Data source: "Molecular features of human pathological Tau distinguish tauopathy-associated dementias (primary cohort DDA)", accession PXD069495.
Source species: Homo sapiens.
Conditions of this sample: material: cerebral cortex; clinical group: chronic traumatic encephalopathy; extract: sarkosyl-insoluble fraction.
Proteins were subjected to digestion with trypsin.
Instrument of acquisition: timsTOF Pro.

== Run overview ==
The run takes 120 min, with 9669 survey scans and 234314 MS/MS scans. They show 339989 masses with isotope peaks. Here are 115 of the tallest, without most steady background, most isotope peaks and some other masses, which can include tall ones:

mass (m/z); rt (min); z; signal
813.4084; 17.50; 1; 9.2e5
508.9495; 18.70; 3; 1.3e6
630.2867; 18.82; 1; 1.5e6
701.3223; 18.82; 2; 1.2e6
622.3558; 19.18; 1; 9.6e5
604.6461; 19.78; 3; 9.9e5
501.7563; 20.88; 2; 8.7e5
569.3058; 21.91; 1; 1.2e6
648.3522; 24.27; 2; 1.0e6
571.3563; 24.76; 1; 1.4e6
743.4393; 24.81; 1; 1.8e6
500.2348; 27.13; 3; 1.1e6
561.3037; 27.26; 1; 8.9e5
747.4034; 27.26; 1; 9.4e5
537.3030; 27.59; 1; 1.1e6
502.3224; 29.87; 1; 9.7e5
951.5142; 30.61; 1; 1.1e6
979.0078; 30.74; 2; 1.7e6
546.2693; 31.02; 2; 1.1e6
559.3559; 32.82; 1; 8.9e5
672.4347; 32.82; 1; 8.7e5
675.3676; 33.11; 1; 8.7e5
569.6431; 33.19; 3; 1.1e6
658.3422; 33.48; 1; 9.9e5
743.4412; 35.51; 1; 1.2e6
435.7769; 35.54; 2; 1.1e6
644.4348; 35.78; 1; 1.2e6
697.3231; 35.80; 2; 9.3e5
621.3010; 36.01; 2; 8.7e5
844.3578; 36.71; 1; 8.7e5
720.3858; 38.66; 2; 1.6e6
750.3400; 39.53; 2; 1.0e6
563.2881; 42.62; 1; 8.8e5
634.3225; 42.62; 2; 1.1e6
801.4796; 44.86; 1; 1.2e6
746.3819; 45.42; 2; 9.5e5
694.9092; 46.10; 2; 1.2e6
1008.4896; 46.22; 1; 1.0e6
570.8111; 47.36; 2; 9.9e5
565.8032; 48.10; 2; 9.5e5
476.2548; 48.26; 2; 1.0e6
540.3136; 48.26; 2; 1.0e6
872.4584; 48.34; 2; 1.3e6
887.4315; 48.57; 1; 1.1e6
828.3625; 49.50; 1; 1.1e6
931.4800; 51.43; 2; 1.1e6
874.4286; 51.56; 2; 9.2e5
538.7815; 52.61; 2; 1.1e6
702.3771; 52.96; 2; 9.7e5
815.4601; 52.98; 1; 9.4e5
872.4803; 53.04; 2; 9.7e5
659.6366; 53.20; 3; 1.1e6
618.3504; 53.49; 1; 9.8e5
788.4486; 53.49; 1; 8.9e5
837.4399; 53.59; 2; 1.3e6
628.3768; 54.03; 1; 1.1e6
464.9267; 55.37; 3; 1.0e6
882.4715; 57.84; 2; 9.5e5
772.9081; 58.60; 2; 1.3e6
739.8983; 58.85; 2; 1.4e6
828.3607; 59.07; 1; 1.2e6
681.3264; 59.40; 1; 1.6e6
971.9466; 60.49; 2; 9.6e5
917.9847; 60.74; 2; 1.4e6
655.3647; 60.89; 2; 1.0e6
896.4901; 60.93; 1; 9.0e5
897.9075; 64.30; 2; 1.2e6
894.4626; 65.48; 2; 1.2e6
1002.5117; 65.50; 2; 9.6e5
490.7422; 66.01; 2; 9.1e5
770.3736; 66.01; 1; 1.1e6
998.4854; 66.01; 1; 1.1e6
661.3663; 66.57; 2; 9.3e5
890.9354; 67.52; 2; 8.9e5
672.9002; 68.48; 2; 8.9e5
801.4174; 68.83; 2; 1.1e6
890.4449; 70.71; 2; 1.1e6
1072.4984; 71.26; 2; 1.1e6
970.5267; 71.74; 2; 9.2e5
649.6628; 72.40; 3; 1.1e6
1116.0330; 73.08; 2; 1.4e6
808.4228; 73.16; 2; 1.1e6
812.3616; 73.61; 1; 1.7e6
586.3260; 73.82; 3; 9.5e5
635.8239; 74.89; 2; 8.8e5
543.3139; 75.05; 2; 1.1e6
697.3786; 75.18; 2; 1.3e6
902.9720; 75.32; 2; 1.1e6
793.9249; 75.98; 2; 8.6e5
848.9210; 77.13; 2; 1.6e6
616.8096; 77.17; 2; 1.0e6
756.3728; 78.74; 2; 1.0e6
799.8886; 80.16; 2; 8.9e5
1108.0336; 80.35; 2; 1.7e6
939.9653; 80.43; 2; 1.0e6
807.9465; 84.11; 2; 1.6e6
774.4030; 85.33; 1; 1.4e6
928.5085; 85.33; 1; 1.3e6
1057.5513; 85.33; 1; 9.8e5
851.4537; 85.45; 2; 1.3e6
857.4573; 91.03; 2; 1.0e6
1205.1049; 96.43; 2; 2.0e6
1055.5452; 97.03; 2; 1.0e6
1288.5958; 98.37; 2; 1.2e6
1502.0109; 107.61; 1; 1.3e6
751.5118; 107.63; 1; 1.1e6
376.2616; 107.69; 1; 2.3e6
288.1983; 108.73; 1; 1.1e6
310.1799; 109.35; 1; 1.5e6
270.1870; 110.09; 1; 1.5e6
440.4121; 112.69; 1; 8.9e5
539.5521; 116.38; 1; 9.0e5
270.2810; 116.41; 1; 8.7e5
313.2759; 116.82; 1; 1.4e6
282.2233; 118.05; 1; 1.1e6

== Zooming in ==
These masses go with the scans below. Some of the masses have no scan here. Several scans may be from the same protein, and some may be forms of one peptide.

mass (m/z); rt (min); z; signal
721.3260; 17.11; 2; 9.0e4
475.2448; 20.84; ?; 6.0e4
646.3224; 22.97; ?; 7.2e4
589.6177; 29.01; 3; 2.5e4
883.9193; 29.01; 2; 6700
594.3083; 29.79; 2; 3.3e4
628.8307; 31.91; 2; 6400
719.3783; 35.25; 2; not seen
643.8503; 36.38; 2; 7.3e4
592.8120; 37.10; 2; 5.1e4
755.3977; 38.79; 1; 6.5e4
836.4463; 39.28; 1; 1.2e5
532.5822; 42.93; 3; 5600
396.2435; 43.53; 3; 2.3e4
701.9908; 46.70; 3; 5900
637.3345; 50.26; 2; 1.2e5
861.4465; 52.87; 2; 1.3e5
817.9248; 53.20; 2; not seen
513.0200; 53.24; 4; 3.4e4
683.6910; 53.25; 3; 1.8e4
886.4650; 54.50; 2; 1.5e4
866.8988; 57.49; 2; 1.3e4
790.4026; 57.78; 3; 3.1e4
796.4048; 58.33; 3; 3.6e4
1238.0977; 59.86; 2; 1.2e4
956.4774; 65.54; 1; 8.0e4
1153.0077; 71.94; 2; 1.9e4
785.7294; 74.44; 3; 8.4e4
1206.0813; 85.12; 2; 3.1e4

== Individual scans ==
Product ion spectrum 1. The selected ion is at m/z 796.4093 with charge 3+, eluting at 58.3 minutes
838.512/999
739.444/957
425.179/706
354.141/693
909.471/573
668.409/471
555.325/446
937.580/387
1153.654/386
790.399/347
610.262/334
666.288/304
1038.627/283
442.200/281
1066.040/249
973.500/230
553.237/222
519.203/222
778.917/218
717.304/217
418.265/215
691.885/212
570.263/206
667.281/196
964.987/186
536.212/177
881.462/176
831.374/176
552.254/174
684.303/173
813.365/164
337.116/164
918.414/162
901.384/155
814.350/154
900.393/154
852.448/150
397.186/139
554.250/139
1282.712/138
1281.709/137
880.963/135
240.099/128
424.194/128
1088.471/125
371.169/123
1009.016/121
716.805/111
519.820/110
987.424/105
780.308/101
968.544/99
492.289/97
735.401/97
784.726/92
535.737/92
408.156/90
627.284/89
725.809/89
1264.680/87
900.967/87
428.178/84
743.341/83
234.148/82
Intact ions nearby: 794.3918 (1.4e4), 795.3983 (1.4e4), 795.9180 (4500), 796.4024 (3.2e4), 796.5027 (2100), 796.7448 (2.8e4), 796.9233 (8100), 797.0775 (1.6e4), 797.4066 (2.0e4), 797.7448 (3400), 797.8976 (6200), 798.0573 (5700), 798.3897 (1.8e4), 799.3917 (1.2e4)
Best hit: QQNAQGGFSSTQDTVVALHALSK
Confidence: 99%
Protein: Alpha-2-macroglobulin (A2M, P01023)
Assigned peaks: 418.265 y4, 555.325 y5, 668.409 y6, 739.444 y7, 838.512 y8, 937.580 y9, 1038.627 y10, 519.820 y10(2+), 1153.654 y11, 1281.709 y12, 691.885 y13(2+), 735.401 y14(2+), 778.917 y15(2+), 852.448 y16(2+), 880.963 y17(2+), 909.471 y18(2+), 973.500 y19(2+), 1009.016 y20(2+), 1066.040 y21(2+), 371.169 b3, 442.200 b4, 570.263 b5, 627.284 b6, 684.303 b7, 831.374 b8, 918.414 b9, 1264.680 y12-NH3, 900.967 y18-NH3(2+), 964.987 y19-NH3(2+), 240.099 b2-NH3, 354.141 b3-NH3, 424.194 b4-H2O, 425.179 b4-NH3, 552.254 b5-H2O, 553.237 b5-NH3, 610.262 b6-NH3, 666.288 b7-H2O, 667.281 b7-NH3, 813.365 b8-H2O, 814.350 b8-NH3, 900.393 b9-H2O, 901.384 b9-NH3, 987.424 b10-H2O, 1088.471 b11-H2O, 790.399 parent-H2O(3+), 881.462 y17(2+)+i, 1282.712 y12+i

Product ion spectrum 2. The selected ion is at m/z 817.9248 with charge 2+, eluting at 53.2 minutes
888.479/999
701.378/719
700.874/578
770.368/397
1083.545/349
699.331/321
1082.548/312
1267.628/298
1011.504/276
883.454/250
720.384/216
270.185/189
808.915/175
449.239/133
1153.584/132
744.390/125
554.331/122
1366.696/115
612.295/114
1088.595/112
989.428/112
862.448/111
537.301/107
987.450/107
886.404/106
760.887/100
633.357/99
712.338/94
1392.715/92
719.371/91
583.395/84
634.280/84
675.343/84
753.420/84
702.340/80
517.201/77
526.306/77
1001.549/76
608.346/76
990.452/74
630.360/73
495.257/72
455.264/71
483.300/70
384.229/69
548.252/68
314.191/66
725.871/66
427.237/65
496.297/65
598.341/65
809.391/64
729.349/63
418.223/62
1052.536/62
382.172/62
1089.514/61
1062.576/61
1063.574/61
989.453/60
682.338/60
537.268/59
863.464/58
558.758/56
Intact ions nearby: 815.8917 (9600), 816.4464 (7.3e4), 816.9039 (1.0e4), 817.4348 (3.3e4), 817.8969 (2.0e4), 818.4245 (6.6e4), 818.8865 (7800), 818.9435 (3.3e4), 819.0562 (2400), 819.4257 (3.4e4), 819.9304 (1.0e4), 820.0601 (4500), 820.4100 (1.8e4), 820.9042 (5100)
Best hit: FSPSQSLPASHAHLR
Confidence: 99%
Protein: Alpha-2-macroglobulin (A2M, P01023)
Assigned peaks: 496.297 y4, 633.357 y5, 720.384 y6, 888.479 y8, 1001.549 y9, 1088.595 y10, 700.874 y13(2+), 744.390 y14(2+), 634.280 b6, 729.349 b7-H2O, 808.915 parent-H2O(2+), 701.378 y13(2+)+i

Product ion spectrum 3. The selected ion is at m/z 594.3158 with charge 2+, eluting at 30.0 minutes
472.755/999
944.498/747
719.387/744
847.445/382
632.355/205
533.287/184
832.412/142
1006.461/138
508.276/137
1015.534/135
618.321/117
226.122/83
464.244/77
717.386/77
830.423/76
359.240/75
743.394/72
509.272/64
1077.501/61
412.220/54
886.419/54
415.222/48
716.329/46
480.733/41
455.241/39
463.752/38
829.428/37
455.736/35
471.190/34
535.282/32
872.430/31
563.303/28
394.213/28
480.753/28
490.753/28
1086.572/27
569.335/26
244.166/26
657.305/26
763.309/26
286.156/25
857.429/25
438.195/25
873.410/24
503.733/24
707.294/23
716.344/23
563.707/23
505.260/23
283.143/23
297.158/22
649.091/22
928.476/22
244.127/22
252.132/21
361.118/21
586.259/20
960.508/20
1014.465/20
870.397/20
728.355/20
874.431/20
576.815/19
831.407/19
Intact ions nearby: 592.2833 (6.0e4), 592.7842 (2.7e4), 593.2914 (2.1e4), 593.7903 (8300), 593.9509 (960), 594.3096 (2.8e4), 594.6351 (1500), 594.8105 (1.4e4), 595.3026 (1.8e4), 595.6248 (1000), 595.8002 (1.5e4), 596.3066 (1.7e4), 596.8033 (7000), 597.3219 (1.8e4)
Best hit: TAAPQSVC[Propionamide]ALR
Confidence: 99%
Protein: Alpha-2-macroglobulin (A2M, P01023)
Assigned peaks: 359.240 y3, 533.287 y4, 632.355 y5, 719.387 y6, 847.445 y7, 944.498 y8, 472.755 y8(2+), 1015.534 y9, 508.276 y9(2+), 1086.572 y10, 244.127 b3, 829.428 y7-H2O, 830.423 y7-NH3, 415.222 y7-H2O(2+), 463.752 y8-H2O(2+), 464.244 y8-NH3(2+), 535.282 y10-NH3(2+), 297.158 int APQ, 412.220 int PQSV, 657.305 int PQSVC[Propionamide]A

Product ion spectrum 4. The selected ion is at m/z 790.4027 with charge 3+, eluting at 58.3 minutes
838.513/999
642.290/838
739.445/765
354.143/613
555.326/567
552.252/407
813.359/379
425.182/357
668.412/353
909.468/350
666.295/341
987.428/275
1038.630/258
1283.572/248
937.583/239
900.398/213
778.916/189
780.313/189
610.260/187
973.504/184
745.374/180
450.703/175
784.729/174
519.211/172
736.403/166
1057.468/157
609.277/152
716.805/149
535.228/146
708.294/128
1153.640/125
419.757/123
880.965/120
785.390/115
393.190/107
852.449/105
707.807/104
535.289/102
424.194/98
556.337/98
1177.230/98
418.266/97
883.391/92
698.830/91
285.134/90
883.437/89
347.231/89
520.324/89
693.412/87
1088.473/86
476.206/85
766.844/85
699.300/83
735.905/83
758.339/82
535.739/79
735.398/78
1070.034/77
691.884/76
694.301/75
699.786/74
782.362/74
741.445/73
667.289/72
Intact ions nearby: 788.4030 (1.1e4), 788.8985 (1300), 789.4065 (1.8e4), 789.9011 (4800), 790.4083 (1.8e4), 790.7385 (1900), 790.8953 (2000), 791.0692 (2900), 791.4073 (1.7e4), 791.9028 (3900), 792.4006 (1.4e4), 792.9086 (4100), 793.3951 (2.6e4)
Best hit: unassigned

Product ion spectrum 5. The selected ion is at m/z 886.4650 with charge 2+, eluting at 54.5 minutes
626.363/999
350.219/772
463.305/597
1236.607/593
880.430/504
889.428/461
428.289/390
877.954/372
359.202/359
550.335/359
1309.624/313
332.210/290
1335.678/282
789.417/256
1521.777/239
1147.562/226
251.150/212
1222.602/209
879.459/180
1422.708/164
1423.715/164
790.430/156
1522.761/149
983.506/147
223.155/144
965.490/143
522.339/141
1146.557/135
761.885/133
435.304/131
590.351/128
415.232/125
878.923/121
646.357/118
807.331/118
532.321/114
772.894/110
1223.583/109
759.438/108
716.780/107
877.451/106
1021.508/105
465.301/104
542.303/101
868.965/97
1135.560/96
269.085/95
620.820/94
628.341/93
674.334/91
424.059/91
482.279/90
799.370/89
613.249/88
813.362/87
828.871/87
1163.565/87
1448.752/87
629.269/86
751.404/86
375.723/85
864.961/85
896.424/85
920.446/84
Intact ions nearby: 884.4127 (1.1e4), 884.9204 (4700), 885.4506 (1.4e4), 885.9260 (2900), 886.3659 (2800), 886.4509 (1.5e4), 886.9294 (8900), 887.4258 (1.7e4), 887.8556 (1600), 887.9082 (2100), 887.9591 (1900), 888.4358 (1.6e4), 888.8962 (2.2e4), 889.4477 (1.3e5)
Best hit: HIVLSGGSTMYPGLPSR
Confidence: 99%
Protein: Actin-related protein 2 (ACTR2, P61160)
Assigned peaks: 359.202 y3, 626.363 y6, 789.417 y7, 1021.508 y9, 1222.602 y12, 1309.624 y13, 1422.708 y14, 1521.777 y15, 251.150 b2, 350.219 b3, 463.305 b4, 550.335 b5, 751.404 b8, 983.506 b10, 1146.557 b11, 1147.562 y11-H2O, 332.210 b3-H2O, 532.321 b5-H2O, 646.357 b7-H2O, 965.490 b10-H2O, 223.155 a2, 522.339 a5, 877.451 parent-H2O(2+), 877.954 parent-NH3(2+), 1423.715 y14+i

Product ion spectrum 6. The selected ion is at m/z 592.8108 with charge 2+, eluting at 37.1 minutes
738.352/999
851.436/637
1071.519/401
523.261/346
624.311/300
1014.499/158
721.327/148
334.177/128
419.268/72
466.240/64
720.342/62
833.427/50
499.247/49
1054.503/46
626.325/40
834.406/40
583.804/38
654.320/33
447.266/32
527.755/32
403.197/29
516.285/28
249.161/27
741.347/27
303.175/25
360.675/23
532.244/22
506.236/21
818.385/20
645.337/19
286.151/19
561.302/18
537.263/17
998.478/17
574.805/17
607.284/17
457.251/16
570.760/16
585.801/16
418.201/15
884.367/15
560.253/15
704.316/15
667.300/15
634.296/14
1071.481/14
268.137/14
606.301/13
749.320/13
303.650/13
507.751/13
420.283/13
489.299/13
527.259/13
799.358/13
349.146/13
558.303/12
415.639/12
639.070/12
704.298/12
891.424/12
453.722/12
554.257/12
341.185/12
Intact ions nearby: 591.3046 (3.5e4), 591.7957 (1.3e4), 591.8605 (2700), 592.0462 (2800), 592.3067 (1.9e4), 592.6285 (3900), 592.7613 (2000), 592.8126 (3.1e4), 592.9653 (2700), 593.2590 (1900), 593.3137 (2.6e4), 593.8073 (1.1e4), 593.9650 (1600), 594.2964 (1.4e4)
Best hit: IGYLNTGYQR
Confidence: 99%
Protein: Alpha-2-macroglobulin (A2M, P01023)
Assigned peaks: 303.175 y2, 466.240 y3, 523.261 y4, 624.311 y5, 738.352 y6, 851.436 y7, 1014.499 y8, 507.751 y8(2+), 1071.519 y9, 334.177 b3, 561.302 b5, 286.151 y2-NH3, 506.236 y4-NH3, 606.301 y5-H2O, 607.284 y5-NH3, 303.650 y5-H2O(2+), 720.342 y6-H2O, 721.327 y6-NH3, 360.675 y6-H2O(2+), 833.427 y7-H2O, 834.406 y7-NH3, 1054.503 y9-NH3, 527.259 y9-H2O(2+), 527.755 y9-NH3(2+), 583.804 parent-H2O(2+)

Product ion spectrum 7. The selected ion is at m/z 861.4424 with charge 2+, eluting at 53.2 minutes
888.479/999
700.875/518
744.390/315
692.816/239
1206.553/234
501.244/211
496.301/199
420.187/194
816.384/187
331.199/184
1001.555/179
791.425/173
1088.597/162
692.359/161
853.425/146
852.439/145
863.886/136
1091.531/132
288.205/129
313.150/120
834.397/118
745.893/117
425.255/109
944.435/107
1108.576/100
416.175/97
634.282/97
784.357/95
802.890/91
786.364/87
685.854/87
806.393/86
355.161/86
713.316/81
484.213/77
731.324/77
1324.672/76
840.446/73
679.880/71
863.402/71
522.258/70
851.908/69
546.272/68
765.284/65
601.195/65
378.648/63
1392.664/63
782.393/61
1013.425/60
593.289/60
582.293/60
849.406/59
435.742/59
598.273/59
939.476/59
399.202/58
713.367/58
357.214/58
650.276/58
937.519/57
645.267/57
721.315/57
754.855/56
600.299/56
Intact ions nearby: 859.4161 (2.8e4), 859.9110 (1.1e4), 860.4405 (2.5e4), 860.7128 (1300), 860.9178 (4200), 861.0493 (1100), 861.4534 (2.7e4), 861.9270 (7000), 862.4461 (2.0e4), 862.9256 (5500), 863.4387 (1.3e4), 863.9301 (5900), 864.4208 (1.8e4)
Relative to scan 2, the neutral mass is about 87.04 Da heavier. Recurring here: that scan's y4, y8, y9, y10, y13(2+) and y14(2+). Moved by the same mass: scan 2's b6 to 721.315 (b7 here).
Best hit: SFSPSQSLPASHAHLR
Confidence: 99%
Protein: Alpha-2-macroglobulin (A2M, P01023)
Assigned peaks: 288.205 y2, 425.255 y3, 496.301 y4, 791.425 y7, 888.479 y8, 1001.555 y9, 1088.597 y10, 700.875 y13(2+), 744.390 y14(2+), 634.282 b6, 721.315 b7, 834.397 b8, 435.742 y8-H2O(2+), 692.359 y13-NH3(2+), 816.384 b8-H2O, 852.439 parent-H2O(2+), 313.150 int PSQ

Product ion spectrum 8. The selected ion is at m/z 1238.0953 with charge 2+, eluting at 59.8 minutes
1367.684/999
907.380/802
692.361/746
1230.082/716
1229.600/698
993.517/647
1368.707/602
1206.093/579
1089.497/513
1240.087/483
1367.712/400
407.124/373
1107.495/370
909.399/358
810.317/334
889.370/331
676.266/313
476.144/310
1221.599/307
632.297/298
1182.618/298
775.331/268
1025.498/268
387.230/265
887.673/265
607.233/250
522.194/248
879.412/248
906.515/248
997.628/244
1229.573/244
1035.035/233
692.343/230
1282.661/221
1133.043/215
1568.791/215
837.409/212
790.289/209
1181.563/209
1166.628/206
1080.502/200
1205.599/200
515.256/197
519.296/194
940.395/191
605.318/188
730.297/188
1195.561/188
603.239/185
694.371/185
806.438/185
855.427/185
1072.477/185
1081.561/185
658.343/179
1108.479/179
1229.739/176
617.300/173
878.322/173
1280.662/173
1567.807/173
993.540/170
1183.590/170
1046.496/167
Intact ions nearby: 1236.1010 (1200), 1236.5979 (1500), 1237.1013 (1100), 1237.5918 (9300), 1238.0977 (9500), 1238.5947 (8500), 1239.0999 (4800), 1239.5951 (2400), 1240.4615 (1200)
Best hit: M[Oxidation]SGDLSSNVTVSVTSSTISSNVASK as its M+1 isotope
Confidence: 85%
Protein: Keratin, type II cytoskeletal 2 epidermal (KRT2, P35908) (or a close relative), a common contaminant
Assigned peaks: 605.318 y6, 692.361 y7, 993.517 y10, 1280.662 y13, 1367.712 y14, 1567.807 y16, 407.124 b4, 607.233 b6, 907.380 b9, 1107.495 b11, 387.230 y4-NH3, 676.266 b7-H2O, 790.289 b8-H2O, 889.370 b9-H2O, 1089.497 b11-H2O, 1229.600 b13-CH4SO, 1205.599 parent-CH4SO(2+), 1206.093 parent-CH4SO(2+)+i, 1368.707 y14+i

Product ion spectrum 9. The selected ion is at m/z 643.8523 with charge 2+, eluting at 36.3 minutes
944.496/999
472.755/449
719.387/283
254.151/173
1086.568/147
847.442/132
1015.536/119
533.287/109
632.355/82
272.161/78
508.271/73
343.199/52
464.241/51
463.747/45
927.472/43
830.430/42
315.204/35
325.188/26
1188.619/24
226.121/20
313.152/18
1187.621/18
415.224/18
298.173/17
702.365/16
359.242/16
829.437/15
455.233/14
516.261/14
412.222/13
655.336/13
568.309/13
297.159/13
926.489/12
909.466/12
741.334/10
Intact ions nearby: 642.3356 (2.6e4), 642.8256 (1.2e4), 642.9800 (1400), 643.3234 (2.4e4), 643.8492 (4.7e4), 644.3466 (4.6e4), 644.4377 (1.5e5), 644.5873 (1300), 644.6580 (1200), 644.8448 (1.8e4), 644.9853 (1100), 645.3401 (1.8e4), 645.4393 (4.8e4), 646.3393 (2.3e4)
Compared with scan 3, this peptide measures about 99.07 Da heavier. Shared peaks include scan 3's y5, y6, y7, y8, y8(2+), y9, y9(2+) and y10. Shifted by that mass: that scan's b3 to 343.199 (b4 here).
Best hit: VTAAPQSVC[Propionamide]ALR
Confidence: 99%
Protein: Alpha-2-macroglobulin (A2M, P01023)
Assigned peaks: 359.242 y3, 533.287 y4, 632.355 y5, 719.387 y6, 847.442 y7, 944.496 y8, 472.755 y8(2+), 1015.536 y9, 508.271 y9(2+), 1086.568 y10, 1187.621 y11, 272.161 b3, 343.199 b4, 568.309 b6, 655.336 b7, 516.261 y4-NH3, 702.365 y6-NH3, 829.437 y7-H2O, 415.224 y7-H2O(2+), 926.489 y8-H2O, 927.472 y8-NH3, 463.747 y8-H2O(2+), 464.241 y8-NH3(2+), 254.151 b3-H2O, 325.188 b4-H2O, 315.204 a4, 313.152 int PQS, 412.222 int PQSV, 1188.619 y11+i

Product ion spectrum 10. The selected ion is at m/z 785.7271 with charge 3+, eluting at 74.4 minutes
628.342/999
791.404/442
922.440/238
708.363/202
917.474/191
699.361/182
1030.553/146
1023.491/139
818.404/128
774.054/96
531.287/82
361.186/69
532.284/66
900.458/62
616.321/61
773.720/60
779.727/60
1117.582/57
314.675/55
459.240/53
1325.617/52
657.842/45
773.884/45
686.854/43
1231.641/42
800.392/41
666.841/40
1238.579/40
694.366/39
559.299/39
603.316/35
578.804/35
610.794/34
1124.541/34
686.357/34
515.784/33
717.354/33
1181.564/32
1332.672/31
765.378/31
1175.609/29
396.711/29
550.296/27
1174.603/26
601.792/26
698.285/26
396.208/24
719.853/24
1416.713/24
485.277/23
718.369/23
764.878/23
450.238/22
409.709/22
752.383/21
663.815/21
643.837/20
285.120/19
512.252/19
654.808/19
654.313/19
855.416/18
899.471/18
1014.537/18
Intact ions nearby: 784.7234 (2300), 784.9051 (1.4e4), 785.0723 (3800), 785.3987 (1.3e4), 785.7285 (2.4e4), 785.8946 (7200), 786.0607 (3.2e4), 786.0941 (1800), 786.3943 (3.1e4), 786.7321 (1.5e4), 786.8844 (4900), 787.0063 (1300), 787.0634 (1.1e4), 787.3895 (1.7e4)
Best hit: EFYKHIVLSGGSTM[Oxidation]YPGLPSR
Confidence: 55%
Other candidates: EFYKHIVLSGGSTMYP[Oxidation]GLPSR [20%]
The site of the modification is ambiguous.
Protein: Actin-related protein 2 (ACTR2, P61160), if the peptide is right
Assigned peaks for the leading candidate: 1124.541 y10, 1181.564 y11, 1238.579 y12, 1325.617 y13, 719.853 y14(2+), 818.404 b6, 409.709 b6(2+), 917.474 b7, 459.240 b7(2+), 1030.553 b8, 515.784 b8(2+), 1117.582 b9, 559.299 b9(2+), 1174.603 b10, 1231.641 b11, 616.321 b11(2+), 610.794 y12-H2O(2+), 654.313 y13-H2O(2+), 654.808 y13-NH3(2+), 800.392 b6-H2O, 899.471 b7-H2O, 900.458 b7-NH3, 450.238 b7-H2O(2+), 550.296 b9-H2O(2+), 578.804 b10-H2O(2+), 779.727 parent-H2O(3+), 1175.609 b10+i

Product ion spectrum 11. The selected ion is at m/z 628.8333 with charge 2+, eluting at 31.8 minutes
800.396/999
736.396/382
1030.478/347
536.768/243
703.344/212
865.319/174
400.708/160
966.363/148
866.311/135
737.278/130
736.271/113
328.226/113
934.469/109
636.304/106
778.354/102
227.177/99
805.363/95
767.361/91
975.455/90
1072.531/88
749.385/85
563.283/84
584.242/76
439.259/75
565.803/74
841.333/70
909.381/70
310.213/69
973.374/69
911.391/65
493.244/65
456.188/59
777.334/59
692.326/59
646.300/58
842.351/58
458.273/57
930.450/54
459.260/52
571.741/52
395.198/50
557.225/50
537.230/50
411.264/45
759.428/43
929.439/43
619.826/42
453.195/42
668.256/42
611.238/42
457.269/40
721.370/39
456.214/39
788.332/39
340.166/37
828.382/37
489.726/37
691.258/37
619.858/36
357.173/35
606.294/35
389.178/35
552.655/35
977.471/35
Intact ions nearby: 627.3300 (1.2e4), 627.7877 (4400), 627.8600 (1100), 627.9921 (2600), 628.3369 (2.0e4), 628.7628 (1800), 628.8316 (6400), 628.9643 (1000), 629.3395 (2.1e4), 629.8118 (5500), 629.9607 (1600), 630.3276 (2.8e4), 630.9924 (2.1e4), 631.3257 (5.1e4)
Best hit: LLTEPPM[Oxidation]NPTK
Confidence: 95%
Protein: Actin-related protein 2 (ACTR2, P61160)
Assigned peaks: 459.260 y4, 606.294 y5, 703.344 y6, 800.396 y7, 400.708 y7(2+), 929.439 y8, 1030.478 y9, 227.177 b2, 328.226 b3, 457.269 b4, 456.214 y8-H2O(2+), 563.283 y10-H2O(2+), 310.213 b3-H2O, 439.259 b4-H2O, 619.826 parent-H2O(2+)

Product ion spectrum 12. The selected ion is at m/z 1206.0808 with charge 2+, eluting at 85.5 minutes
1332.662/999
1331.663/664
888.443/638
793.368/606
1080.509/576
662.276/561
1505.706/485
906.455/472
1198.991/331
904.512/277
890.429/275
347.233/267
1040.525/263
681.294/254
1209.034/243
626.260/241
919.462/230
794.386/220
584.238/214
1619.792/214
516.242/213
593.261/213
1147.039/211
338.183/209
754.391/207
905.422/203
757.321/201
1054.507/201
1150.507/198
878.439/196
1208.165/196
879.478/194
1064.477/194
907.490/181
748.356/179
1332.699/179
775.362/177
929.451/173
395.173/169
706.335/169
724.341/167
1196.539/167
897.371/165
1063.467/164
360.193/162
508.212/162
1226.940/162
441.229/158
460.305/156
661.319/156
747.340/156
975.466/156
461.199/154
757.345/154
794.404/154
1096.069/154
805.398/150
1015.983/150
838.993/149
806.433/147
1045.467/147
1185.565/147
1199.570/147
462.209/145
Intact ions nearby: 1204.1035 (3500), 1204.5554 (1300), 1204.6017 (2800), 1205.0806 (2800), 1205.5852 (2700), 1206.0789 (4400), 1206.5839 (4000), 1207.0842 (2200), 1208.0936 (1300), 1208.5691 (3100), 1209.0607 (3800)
Best hit: ETTFNSLLC[Propionamide]PSGGEVSEELSLK
Confidence: 90%
Protein: Alpha-2-macroglobulin (A2M, P01023)
Assigned peaks: 347.233 y3, 460.305 y4, 904.512 y8, 1331.663 y13, 1505.706 y14, 1040.525 y19(2+), 593.261 b5, 793.368 b7, 906.455 b8, 1080.509 b9, 461.199 b4-H2O, 662.276 b6-H2O, 775.362 b7-H2O, 888.443 b8-H2O, 1063.467 b9-NH3, 1064.477 b9-NH3+i, 1332.662 y13+i

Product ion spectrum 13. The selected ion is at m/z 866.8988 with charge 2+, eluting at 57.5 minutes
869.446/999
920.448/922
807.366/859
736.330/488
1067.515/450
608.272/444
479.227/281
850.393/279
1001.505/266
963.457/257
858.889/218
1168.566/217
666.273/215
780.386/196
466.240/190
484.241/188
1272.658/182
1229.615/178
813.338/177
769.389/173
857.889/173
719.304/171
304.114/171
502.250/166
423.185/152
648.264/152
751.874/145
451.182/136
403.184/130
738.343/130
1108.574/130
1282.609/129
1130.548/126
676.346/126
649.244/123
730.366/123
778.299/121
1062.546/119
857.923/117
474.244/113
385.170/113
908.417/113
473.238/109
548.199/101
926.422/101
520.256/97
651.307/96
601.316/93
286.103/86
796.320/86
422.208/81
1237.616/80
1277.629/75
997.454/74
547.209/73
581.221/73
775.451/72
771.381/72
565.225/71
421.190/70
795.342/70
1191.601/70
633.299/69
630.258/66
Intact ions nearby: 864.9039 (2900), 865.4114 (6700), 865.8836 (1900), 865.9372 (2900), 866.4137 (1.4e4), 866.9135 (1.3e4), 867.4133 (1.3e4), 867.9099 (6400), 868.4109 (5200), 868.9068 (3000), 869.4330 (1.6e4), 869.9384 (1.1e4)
Best hit: TSDFNTFLAQEGC[Propionamide]TK
Confidence: 99%
Protein: Cysteine and histidine-rich domain-containing protein 1 (CHORDC1, Q9UHD1)
Assigned peaks: 422.208 y3, 479.227 y4, 608.272 y5, 736.330 y6, 807.366 y7, 920.448 y8, 1067.515 y9, 1168.566 y10, 1282.609 y11, 304.114 b3, 451.182 b4, 565.225 b5, 666.273 b6, 813.338 b7, 926.422 b8, 997.454 b9, 719.304 y6-NH3, 633.299 y11-NH3(2+), 286.103 b3-H2O, 547.209 b5-H2O, 548.199 b5-NH3, 648.264 b6-H2O, 649.244 b6-NH3, 796.320 b7-NH3, 908.417 b8-H2O, 423.185 a4, 857.889 parent-H2O(2+)
Probably mixed in: TAGPQSQVLC[Propionamide]GVVMDR (2+), giving 520.256 y4, 676.346 y6, 850.393 y7, 1062.546 y9, 1277.629 y11

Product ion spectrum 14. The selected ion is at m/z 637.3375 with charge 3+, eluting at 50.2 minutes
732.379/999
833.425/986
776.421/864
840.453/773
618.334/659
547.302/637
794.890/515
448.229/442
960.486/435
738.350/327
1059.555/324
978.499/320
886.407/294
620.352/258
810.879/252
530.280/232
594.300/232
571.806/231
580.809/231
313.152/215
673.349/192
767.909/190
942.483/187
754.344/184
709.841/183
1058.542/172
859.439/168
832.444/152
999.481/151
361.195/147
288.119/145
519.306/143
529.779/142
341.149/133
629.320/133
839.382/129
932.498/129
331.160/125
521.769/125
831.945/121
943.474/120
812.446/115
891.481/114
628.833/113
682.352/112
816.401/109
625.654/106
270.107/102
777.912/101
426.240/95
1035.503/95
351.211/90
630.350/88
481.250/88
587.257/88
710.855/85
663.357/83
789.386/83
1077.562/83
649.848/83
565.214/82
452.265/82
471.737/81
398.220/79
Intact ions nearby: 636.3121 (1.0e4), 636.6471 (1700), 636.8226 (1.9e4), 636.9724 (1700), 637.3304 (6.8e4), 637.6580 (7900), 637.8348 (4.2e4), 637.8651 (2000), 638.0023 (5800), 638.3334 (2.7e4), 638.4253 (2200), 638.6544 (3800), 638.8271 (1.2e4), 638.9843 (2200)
Best hit: ETGAPRPPATVTNAVSWR
Confidence: 99%
Protein: AP-1 complex subunit mu-1 (AP1M1, Q9BXS5)
Assigned peaks: 361.195 y2, 448.229 y3, 547.302 y4, 618.334 y5, 732.379 y6, 833.425 y7, 932.498 y8, 649.848 y12(2+), 776.421 y14(2+), 840.453 y16(2+), 288.119 b3, 978.499 b10, 1077.562 b11, 682.352 b14(2+), 816.401 y7-NH3, 767.909 y14-NH3(2+), 831.945 y16-NH3(2+), 270.107 b3-H2O, 341.149 b4-H2O, 594.300 b6-H2O, 789.386 b8-NH3, 859.439 b9-H2O, 960.486 b10-H2O, 1059.555 b11-H2O, 580.809 b12-H2O(2+), 673.349 b14-H2O(2+), 351.211 int PRP, 519.306 int PRPPA, 620.352 int PRPPAT, 832.444 y16-NH3(2+)+i

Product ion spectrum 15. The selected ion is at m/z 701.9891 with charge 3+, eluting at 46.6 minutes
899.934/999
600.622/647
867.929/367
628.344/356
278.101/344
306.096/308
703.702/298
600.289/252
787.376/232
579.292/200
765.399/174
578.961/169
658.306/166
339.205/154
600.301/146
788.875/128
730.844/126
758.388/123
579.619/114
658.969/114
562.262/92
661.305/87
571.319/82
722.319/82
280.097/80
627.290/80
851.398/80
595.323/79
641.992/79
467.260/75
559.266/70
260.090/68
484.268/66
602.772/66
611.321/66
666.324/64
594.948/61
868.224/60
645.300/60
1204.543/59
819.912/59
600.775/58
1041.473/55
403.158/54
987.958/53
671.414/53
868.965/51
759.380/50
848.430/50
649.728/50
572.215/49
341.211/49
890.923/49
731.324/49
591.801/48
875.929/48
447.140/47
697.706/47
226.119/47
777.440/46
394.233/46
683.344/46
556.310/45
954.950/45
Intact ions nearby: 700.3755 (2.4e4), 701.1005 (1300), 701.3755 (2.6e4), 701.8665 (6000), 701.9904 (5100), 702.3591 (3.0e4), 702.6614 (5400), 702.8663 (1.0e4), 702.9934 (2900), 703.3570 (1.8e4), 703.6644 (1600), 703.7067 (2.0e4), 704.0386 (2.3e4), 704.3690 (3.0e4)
Best hit: MC[Propionamide]PQLQQYEM[Oxidation]HGPEGLR
Confidence: 99%
Protein: Alpha-2-macroglobulin (A2M, P01023)
Assigned peaks: 571.319 y5, 628.344 y6, 765.399 y7, 1041.473 y9, 1204.543 y10, 602.772 y10(2+), 730.844 y12(2+), 787.376 y13(2+), 851.398 y14(2+), 899.934 y15(2+), 600.289 y15(3+), 658.306 y16(3+), 306.096 b2, 611.321 y6-NH3, 722.319 y12-NH3(2+), 867.929 y15-CH4SO(2+), 890.923 y15-H2O(2+), 278.101 a2, 339.205 int PQL, 467.260 int PQLQ, 595.323 int PQLQQ, 758.388 int PQLQQY

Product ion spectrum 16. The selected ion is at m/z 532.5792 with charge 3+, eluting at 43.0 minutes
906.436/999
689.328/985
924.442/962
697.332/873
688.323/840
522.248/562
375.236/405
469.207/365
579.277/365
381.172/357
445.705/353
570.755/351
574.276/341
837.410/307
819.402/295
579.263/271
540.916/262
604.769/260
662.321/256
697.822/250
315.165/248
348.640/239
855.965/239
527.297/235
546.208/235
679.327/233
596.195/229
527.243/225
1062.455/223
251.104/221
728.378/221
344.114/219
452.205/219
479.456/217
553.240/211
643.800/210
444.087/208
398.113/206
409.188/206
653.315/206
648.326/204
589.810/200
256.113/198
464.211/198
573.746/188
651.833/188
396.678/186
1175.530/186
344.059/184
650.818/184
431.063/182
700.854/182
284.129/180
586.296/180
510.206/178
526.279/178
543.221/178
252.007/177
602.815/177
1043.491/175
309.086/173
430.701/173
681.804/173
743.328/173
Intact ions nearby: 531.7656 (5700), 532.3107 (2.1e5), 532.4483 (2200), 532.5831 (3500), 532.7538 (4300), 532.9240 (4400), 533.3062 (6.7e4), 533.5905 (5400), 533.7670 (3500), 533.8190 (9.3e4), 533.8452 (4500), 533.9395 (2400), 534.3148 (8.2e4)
Best hit: not identified

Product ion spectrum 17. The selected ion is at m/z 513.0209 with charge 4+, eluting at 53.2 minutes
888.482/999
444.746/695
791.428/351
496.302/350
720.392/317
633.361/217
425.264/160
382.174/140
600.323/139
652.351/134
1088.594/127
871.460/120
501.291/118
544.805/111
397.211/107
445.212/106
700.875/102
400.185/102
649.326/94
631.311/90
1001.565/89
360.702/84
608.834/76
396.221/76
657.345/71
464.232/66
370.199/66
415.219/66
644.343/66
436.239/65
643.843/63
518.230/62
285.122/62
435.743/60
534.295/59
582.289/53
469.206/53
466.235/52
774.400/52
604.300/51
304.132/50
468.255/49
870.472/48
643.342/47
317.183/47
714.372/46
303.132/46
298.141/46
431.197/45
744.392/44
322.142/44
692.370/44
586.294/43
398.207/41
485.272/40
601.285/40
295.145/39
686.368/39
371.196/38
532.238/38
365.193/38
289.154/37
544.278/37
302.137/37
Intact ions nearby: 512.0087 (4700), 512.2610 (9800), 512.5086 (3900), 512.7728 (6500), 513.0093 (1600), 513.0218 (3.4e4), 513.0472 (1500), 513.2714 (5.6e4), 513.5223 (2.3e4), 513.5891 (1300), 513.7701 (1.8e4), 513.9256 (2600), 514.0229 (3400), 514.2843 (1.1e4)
Compared with scan 7, the neutral mass is about 327.18 Da heavier. The peaks in common include scan 7's y3, y4, y7, y8, y9, y10, y13(2+) and y14(2+).
Best hit: VDLSFSPSQSLPASHAHLR
Confidence: 99%
Protein: Alpha-2-macroglobulin (A2M, P01023)
Assigned peaks: 425.264 y3, 496.302 y4, 633.361 y5, 317.183 y5(2+), 720.392 y6, 360.702 y6(2+), 791.428 y7, 396.221 y7(2+), 888.482 y8, 444.746 y8(2+), 1001.565 y9, 501.291 y9(2+), 1088.594 y10, 544.805 y10(2+), 608.834 y11(2+), 652.351 y12(2+), 700.875 y13(2+), 744.392 y14(2+), 415.219 b4, 649.326 b6, 774.400 y7-NH3, 870.472 y8-H2O, 871.460 y8-NH3, 435.743 y8-H2O(2+), 600.323 y11-NH3(2+), 643.342 y12-H2O(2+), 643.843 y12-NH3(2+), 692.370 y13-NH3(2+), 397.211 b4-H2O, 544.278 b5-H2O, 631.311 b6-H2O, 285.122 int SQS-H2O, 303.132 int SQS, 304.132 int SFS-H2O, 322.142 int SFS, 400.185 int SPSQ, 601.285 int PASHAH, 644.343 y12-NH3(2+)+i

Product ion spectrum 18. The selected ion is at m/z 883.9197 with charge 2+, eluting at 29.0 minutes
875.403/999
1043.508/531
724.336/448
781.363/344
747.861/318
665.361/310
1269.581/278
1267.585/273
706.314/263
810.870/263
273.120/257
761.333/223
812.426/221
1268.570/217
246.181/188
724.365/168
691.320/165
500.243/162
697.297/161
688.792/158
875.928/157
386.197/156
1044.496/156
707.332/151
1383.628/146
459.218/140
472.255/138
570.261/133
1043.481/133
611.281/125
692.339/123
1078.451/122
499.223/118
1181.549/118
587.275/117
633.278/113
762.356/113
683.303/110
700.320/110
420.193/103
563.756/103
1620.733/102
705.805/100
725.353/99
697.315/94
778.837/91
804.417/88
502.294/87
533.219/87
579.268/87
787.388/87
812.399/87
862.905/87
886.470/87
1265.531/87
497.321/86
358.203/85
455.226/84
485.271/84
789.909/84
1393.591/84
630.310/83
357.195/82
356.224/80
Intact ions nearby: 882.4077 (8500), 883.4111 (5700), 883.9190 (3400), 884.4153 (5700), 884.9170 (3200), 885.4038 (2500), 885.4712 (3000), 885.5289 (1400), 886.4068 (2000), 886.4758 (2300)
Best hit: SGQLNSHGC[Propionamide]FYQQVK
Confidence: 99%
Protein: Alpha-2-macroglobulin (A2M, P01023)
Assigned peaks: 246.181 y2, 502.294 y4, 665.361 y5, 812.426 y6, 1043.508 y8, 1267.585 y10, 691.320 y11(2+), 747.861 y12(2+), 273.120 b3, 386.197 b4, 500.243 b5, 587.275 b6, 724.336 b7, 781.363 b8, 1265.531 b11, 633.278 b11(2+), 1393.591 b12, 697.297 b12(2+), 761.333 b13(2+), 1620.733 b14, 810.870 b14(2+), 485.271 y4-NH3, 570.261 b6-NH3, 706.314 b7-H2O, 688.792 b12-NH3(2+), 875.403 parent-NH3(2+)

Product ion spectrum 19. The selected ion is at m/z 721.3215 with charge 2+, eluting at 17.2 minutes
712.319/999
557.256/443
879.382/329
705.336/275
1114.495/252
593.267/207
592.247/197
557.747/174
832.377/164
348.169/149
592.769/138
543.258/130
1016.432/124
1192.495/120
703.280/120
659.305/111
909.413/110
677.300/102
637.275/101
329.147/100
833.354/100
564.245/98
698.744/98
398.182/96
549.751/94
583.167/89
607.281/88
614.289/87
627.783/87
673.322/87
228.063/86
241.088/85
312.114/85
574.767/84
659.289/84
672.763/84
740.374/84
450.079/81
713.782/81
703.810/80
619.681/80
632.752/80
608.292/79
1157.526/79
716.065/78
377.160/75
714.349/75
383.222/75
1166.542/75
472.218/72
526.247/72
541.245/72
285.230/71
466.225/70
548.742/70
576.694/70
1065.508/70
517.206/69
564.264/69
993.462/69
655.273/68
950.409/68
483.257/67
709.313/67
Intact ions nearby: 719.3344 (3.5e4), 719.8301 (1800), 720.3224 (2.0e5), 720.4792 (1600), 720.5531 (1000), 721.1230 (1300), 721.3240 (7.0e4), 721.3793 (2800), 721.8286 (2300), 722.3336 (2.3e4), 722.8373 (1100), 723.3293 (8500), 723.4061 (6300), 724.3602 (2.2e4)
Best hit: EQAPHC[Propionamide]IC[Propionamide]AN[Deamidated]GR
Confidence: 90%
Protein: Alpha-2-macroglobulin (A2M, P01023)
Assigned peaks: 592.247 y5, 705.336 y6, 879.382 y7, 1016.432 y8, 557.256 y9(2+), 592.769 y10(2+), 329.147 b3, 548.742 y9-NH3(2+), 312.114 b3-NH3, 832.377 b7-H2O, 833.354 b7-NH3, 1192.495 b10-H2O, 712.319 parent-H2O(2+)

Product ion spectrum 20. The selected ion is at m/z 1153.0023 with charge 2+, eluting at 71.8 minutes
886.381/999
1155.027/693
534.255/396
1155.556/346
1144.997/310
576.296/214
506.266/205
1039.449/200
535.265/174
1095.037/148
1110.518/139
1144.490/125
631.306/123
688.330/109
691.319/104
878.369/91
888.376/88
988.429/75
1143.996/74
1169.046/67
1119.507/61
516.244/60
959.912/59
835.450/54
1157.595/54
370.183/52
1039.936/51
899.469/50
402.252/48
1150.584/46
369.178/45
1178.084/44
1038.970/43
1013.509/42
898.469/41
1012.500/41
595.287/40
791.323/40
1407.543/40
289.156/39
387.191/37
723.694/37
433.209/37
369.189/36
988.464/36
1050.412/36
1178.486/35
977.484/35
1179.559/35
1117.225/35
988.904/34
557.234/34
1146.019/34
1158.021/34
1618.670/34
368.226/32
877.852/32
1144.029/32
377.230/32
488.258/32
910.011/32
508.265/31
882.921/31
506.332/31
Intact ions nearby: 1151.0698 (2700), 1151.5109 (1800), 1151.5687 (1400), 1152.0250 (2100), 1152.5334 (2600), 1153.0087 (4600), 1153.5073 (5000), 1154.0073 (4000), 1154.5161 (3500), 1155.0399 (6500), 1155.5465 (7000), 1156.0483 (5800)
Best hit: DLTGFPGPLNDQDN[Deamidated]EDC[Propionamide]INR
Confidence: 90%
Protein: Alpha-2-macroglobulin (A2M, P01023)
Assigned peaks: 289.156 y2, 402.252 y3, 576.296 y4, 691.319 y5, 1050.412 y8, 1178.486 y9, 1407.543 y11, 886.381 y15(2+), 959.912 y16(2+), 988.429 y17(2+), 1038.970 y18(2+), 387.191 b4, 534.255 b5, 631.306 b6, 688.330 b7, 898.469 b9, 1012.500 b10, 877.852 y15-NH3(2+), 369.178 b4-H2O, 516.244 b5-H2O, 1110.518 b11-NH3, 1143.996 parent-H2O(2+), 1144.490 parent-NH3(2+), 1013.509 b10+i, 1144.997 parent-NH3(2+)+i

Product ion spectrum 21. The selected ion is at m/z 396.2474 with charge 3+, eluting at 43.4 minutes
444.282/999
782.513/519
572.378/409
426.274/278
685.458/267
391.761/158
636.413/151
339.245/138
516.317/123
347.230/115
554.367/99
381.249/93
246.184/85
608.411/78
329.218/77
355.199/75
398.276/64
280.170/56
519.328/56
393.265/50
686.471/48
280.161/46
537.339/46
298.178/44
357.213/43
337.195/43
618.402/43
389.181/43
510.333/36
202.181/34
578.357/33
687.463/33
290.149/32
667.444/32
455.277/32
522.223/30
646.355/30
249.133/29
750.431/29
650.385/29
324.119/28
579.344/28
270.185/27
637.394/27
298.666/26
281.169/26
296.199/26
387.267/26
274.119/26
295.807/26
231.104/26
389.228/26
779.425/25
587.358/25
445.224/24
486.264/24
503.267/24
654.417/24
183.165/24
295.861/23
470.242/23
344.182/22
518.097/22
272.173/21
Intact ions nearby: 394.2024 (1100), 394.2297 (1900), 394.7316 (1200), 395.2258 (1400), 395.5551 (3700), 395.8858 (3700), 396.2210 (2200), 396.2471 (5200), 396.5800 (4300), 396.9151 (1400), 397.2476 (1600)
Best hit: SGFIPLKPTVK
Confidence: 99%
Protein: Alpha-2-macroglobulin (A2M, P01023) (or a close relative)
Assigned peaks: 246.184 y2, 347.230 y3, 444.282 y4, 572.378 y5, 685.458 y6, 782.513 y7, 391.761 y7(2+), 329.218 y3-H2O, 426.274 y4-H2O, 554.367 y5-H2O, 667.444 y6-H2O, 274.119 b3-H2O, 298.178 int PTV, 537.339 int PLKPT, 636.413 int PLKPTV

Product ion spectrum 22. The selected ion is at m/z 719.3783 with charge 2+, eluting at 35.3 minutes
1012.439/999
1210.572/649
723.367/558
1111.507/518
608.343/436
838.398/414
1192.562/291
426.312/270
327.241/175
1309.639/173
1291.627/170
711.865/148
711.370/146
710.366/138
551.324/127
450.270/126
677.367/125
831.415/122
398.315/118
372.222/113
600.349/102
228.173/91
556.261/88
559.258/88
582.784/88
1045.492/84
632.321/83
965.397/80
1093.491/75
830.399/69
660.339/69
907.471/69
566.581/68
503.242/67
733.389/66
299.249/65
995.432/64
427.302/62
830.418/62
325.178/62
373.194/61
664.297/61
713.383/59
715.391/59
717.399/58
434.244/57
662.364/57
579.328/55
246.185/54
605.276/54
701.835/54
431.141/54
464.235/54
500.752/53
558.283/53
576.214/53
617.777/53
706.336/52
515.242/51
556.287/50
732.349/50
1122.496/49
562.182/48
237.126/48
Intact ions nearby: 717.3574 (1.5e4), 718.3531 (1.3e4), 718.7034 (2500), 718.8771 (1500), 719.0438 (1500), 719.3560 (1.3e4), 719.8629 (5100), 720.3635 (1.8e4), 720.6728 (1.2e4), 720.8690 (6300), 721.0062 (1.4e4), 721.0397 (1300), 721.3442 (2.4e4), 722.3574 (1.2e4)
Best hit: KVVVC[Propionamide]DN[Deamidated]GTGFVK
Confidence: 99%
Protein: Actin-related protein 2 (ACTR2, P61160)
Assigned peaks: 246.185 y2, 450.270 y4, 551.324 y5, 608.343 y6, 723.367 y7, 838.398 y8, 1012.439 y9, 1111.507 y10, 556.261 y10(2+), 1210.572 y11, 1309.639 y12, 228.173 b2, 327.241 b3, 426.312 b4, 600.349 b5, 715.391 b6, 830.399 b7, 1045.492 b10, 1192.562 b11, 1291.627 b12, 706.336 y7-NH3, 995.432 y9-NH3, 1093.491 y10-H2O, 299.249 a3, 398.315 a4, 710.366 parent-H2O(2+)

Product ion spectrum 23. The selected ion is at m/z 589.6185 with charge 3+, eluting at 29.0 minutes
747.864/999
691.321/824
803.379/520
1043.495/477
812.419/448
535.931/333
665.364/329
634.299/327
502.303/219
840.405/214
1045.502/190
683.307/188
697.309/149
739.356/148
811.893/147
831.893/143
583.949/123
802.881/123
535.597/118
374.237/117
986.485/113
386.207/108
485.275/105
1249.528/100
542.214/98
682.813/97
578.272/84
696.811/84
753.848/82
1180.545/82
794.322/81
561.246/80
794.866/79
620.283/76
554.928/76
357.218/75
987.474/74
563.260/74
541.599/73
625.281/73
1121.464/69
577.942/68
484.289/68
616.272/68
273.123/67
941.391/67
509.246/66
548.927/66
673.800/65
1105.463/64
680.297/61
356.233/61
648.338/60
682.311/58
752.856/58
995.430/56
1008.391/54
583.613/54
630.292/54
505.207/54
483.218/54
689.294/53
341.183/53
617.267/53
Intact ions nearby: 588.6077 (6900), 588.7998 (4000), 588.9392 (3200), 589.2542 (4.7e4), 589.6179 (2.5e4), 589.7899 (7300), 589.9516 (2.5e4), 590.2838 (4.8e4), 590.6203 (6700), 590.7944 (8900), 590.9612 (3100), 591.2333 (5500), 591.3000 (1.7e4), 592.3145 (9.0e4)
The same neutral mass as scan 18, in a different charge state and at about the same time. Shared peaks include that scan's b4, b12(2+), y4, y5, y6, y8, y11(2+) and y12(2+).
Best hit: SGQLNSHGC[Propionamide]FYQQVK
Confidence: 99%
Protein: Alpha-2-macroglobulin (A2M, P01023)
Assigned peaks: 374.237 y3, 502.303 y4, 665.364 y5, 812.419 y6, 986.485 y7, 1043.495 y8, 1180.545 y9, 634.299 y10(2+), 691.321 y11(2+), 747.864 y12(2+), 811.893 y13(2+), 541.599 y13(3+), 840.405 y14(2+), 273.123 b3, 386.207 b4, 697.309 b12(2+), 357.218 y3-NH3, 484.289 y4-H2O, 485.275 y4-NH3, 648.338 y5-NH3, 625.281 y10-H2O(2+), 682.311 y11-H2O(2+), 682.813 y11-NH3(2+), 739.356 y12-NH3(2+), 802.881 y13-H2O(2+), 803.379 y13-NH3(2+), 831.893 y14-NH3(2+), 483.218 b5-NH3, 583.613 parent-H2O(3+), 583.949 parent-NH3(3+)

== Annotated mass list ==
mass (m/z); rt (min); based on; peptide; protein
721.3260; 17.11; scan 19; EQAPHC[Propionamide]IC[Propionamide]AN[Deamidated]GR; A2M
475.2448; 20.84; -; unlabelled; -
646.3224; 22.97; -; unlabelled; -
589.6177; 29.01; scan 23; SGQLNSHGC[Propionamide]FYQQVK; A2M
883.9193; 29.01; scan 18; SGQLNSHGC[Propionamide]FYQQVK; A2M
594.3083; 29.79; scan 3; TAAPQSVC[Propionamide]ALR; A2M
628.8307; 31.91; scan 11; LLTEPPM[Oxidation]NPTK; ACTR2
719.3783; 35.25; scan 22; KVVVC[Propionamide]DN[Deamidated]GTGFVK; ACTR2
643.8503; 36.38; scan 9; VTAAPQSVC[Propionamide]ALR; A2M
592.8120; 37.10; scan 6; IGYLNTGYQR; A2M
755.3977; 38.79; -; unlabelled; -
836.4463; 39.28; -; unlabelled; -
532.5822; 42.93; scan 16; unlabelled; -
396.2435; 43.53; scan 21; SGFIPLKPTVK; A2M (or a close relative)
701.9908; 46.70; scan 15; MC[Propionamide]PQLQQYEM[Oxidation]HGPEGLR; A2M
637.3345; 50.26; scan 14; ETGAPRPPATVTNAVSWR; AP1M1
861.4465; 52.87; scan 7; SFSPSQSLPASHAHLR; A2M
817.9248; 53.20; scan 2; FSPSQSLPASHAHLR; A2M
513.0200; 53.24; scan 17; VDLSFSPSQSLPASHAHLR; A2M
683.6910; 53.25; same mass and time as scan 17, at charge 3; VDLSFSPSQSLPASHAHLR; A2M
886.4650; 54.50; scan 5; HIVLSGGSTMYPGLPSR; ACTR2
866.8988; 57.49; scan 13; TSDFNTFLAQEGC[Propionamide]TK; CHORDC1
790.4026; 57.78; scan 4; unlabelled; -
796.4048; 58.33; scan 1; QQNAQGGFSSTQDTVVALHALSK; A2M
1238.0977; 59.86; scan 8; M[Oxidation]SGDLSSNVTVSVTSSTISSNVASK as its M+1 isotope; KRT2 (or a close relative), a contaminant
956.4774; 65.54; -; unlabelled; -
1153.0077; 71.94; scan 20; DLTGFPGPLNDQDN[Deamidated]EDC[Propionamide]INR; A2M
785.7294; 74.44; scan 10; EFYKHIVLSGGSTM[Oxidation]YPGLPSR (uncertain); ACTR2, if the peptide is right
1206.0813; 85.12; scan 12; ETTFNSLLC[Propionamide]PSGGEVSEELSLK; A2M

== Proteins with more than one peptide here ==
- Scans 1, 2, 3, 6, 7, 9, 12, 15, 17, 18, 19, 20, 21 and 23: 13 peptides of Alpha-2-macroglobulin (A2M, P01023). These scans cover residues 291-305, 568-598, 626-645, 688-704, 842-853, 913-934, 1005-1014, 1241-1263 and 1387-1397 of its 1474 residues. 1 of the peptides could also come from a close relative.
- Scans 5, 11 and 22: 3 peptides of Actin-related protein 2 (ACTR2, P61160). These scans cover residues 7-19, 108-118 and 300-316 of its 394 residues. Scan 10 may belong here too.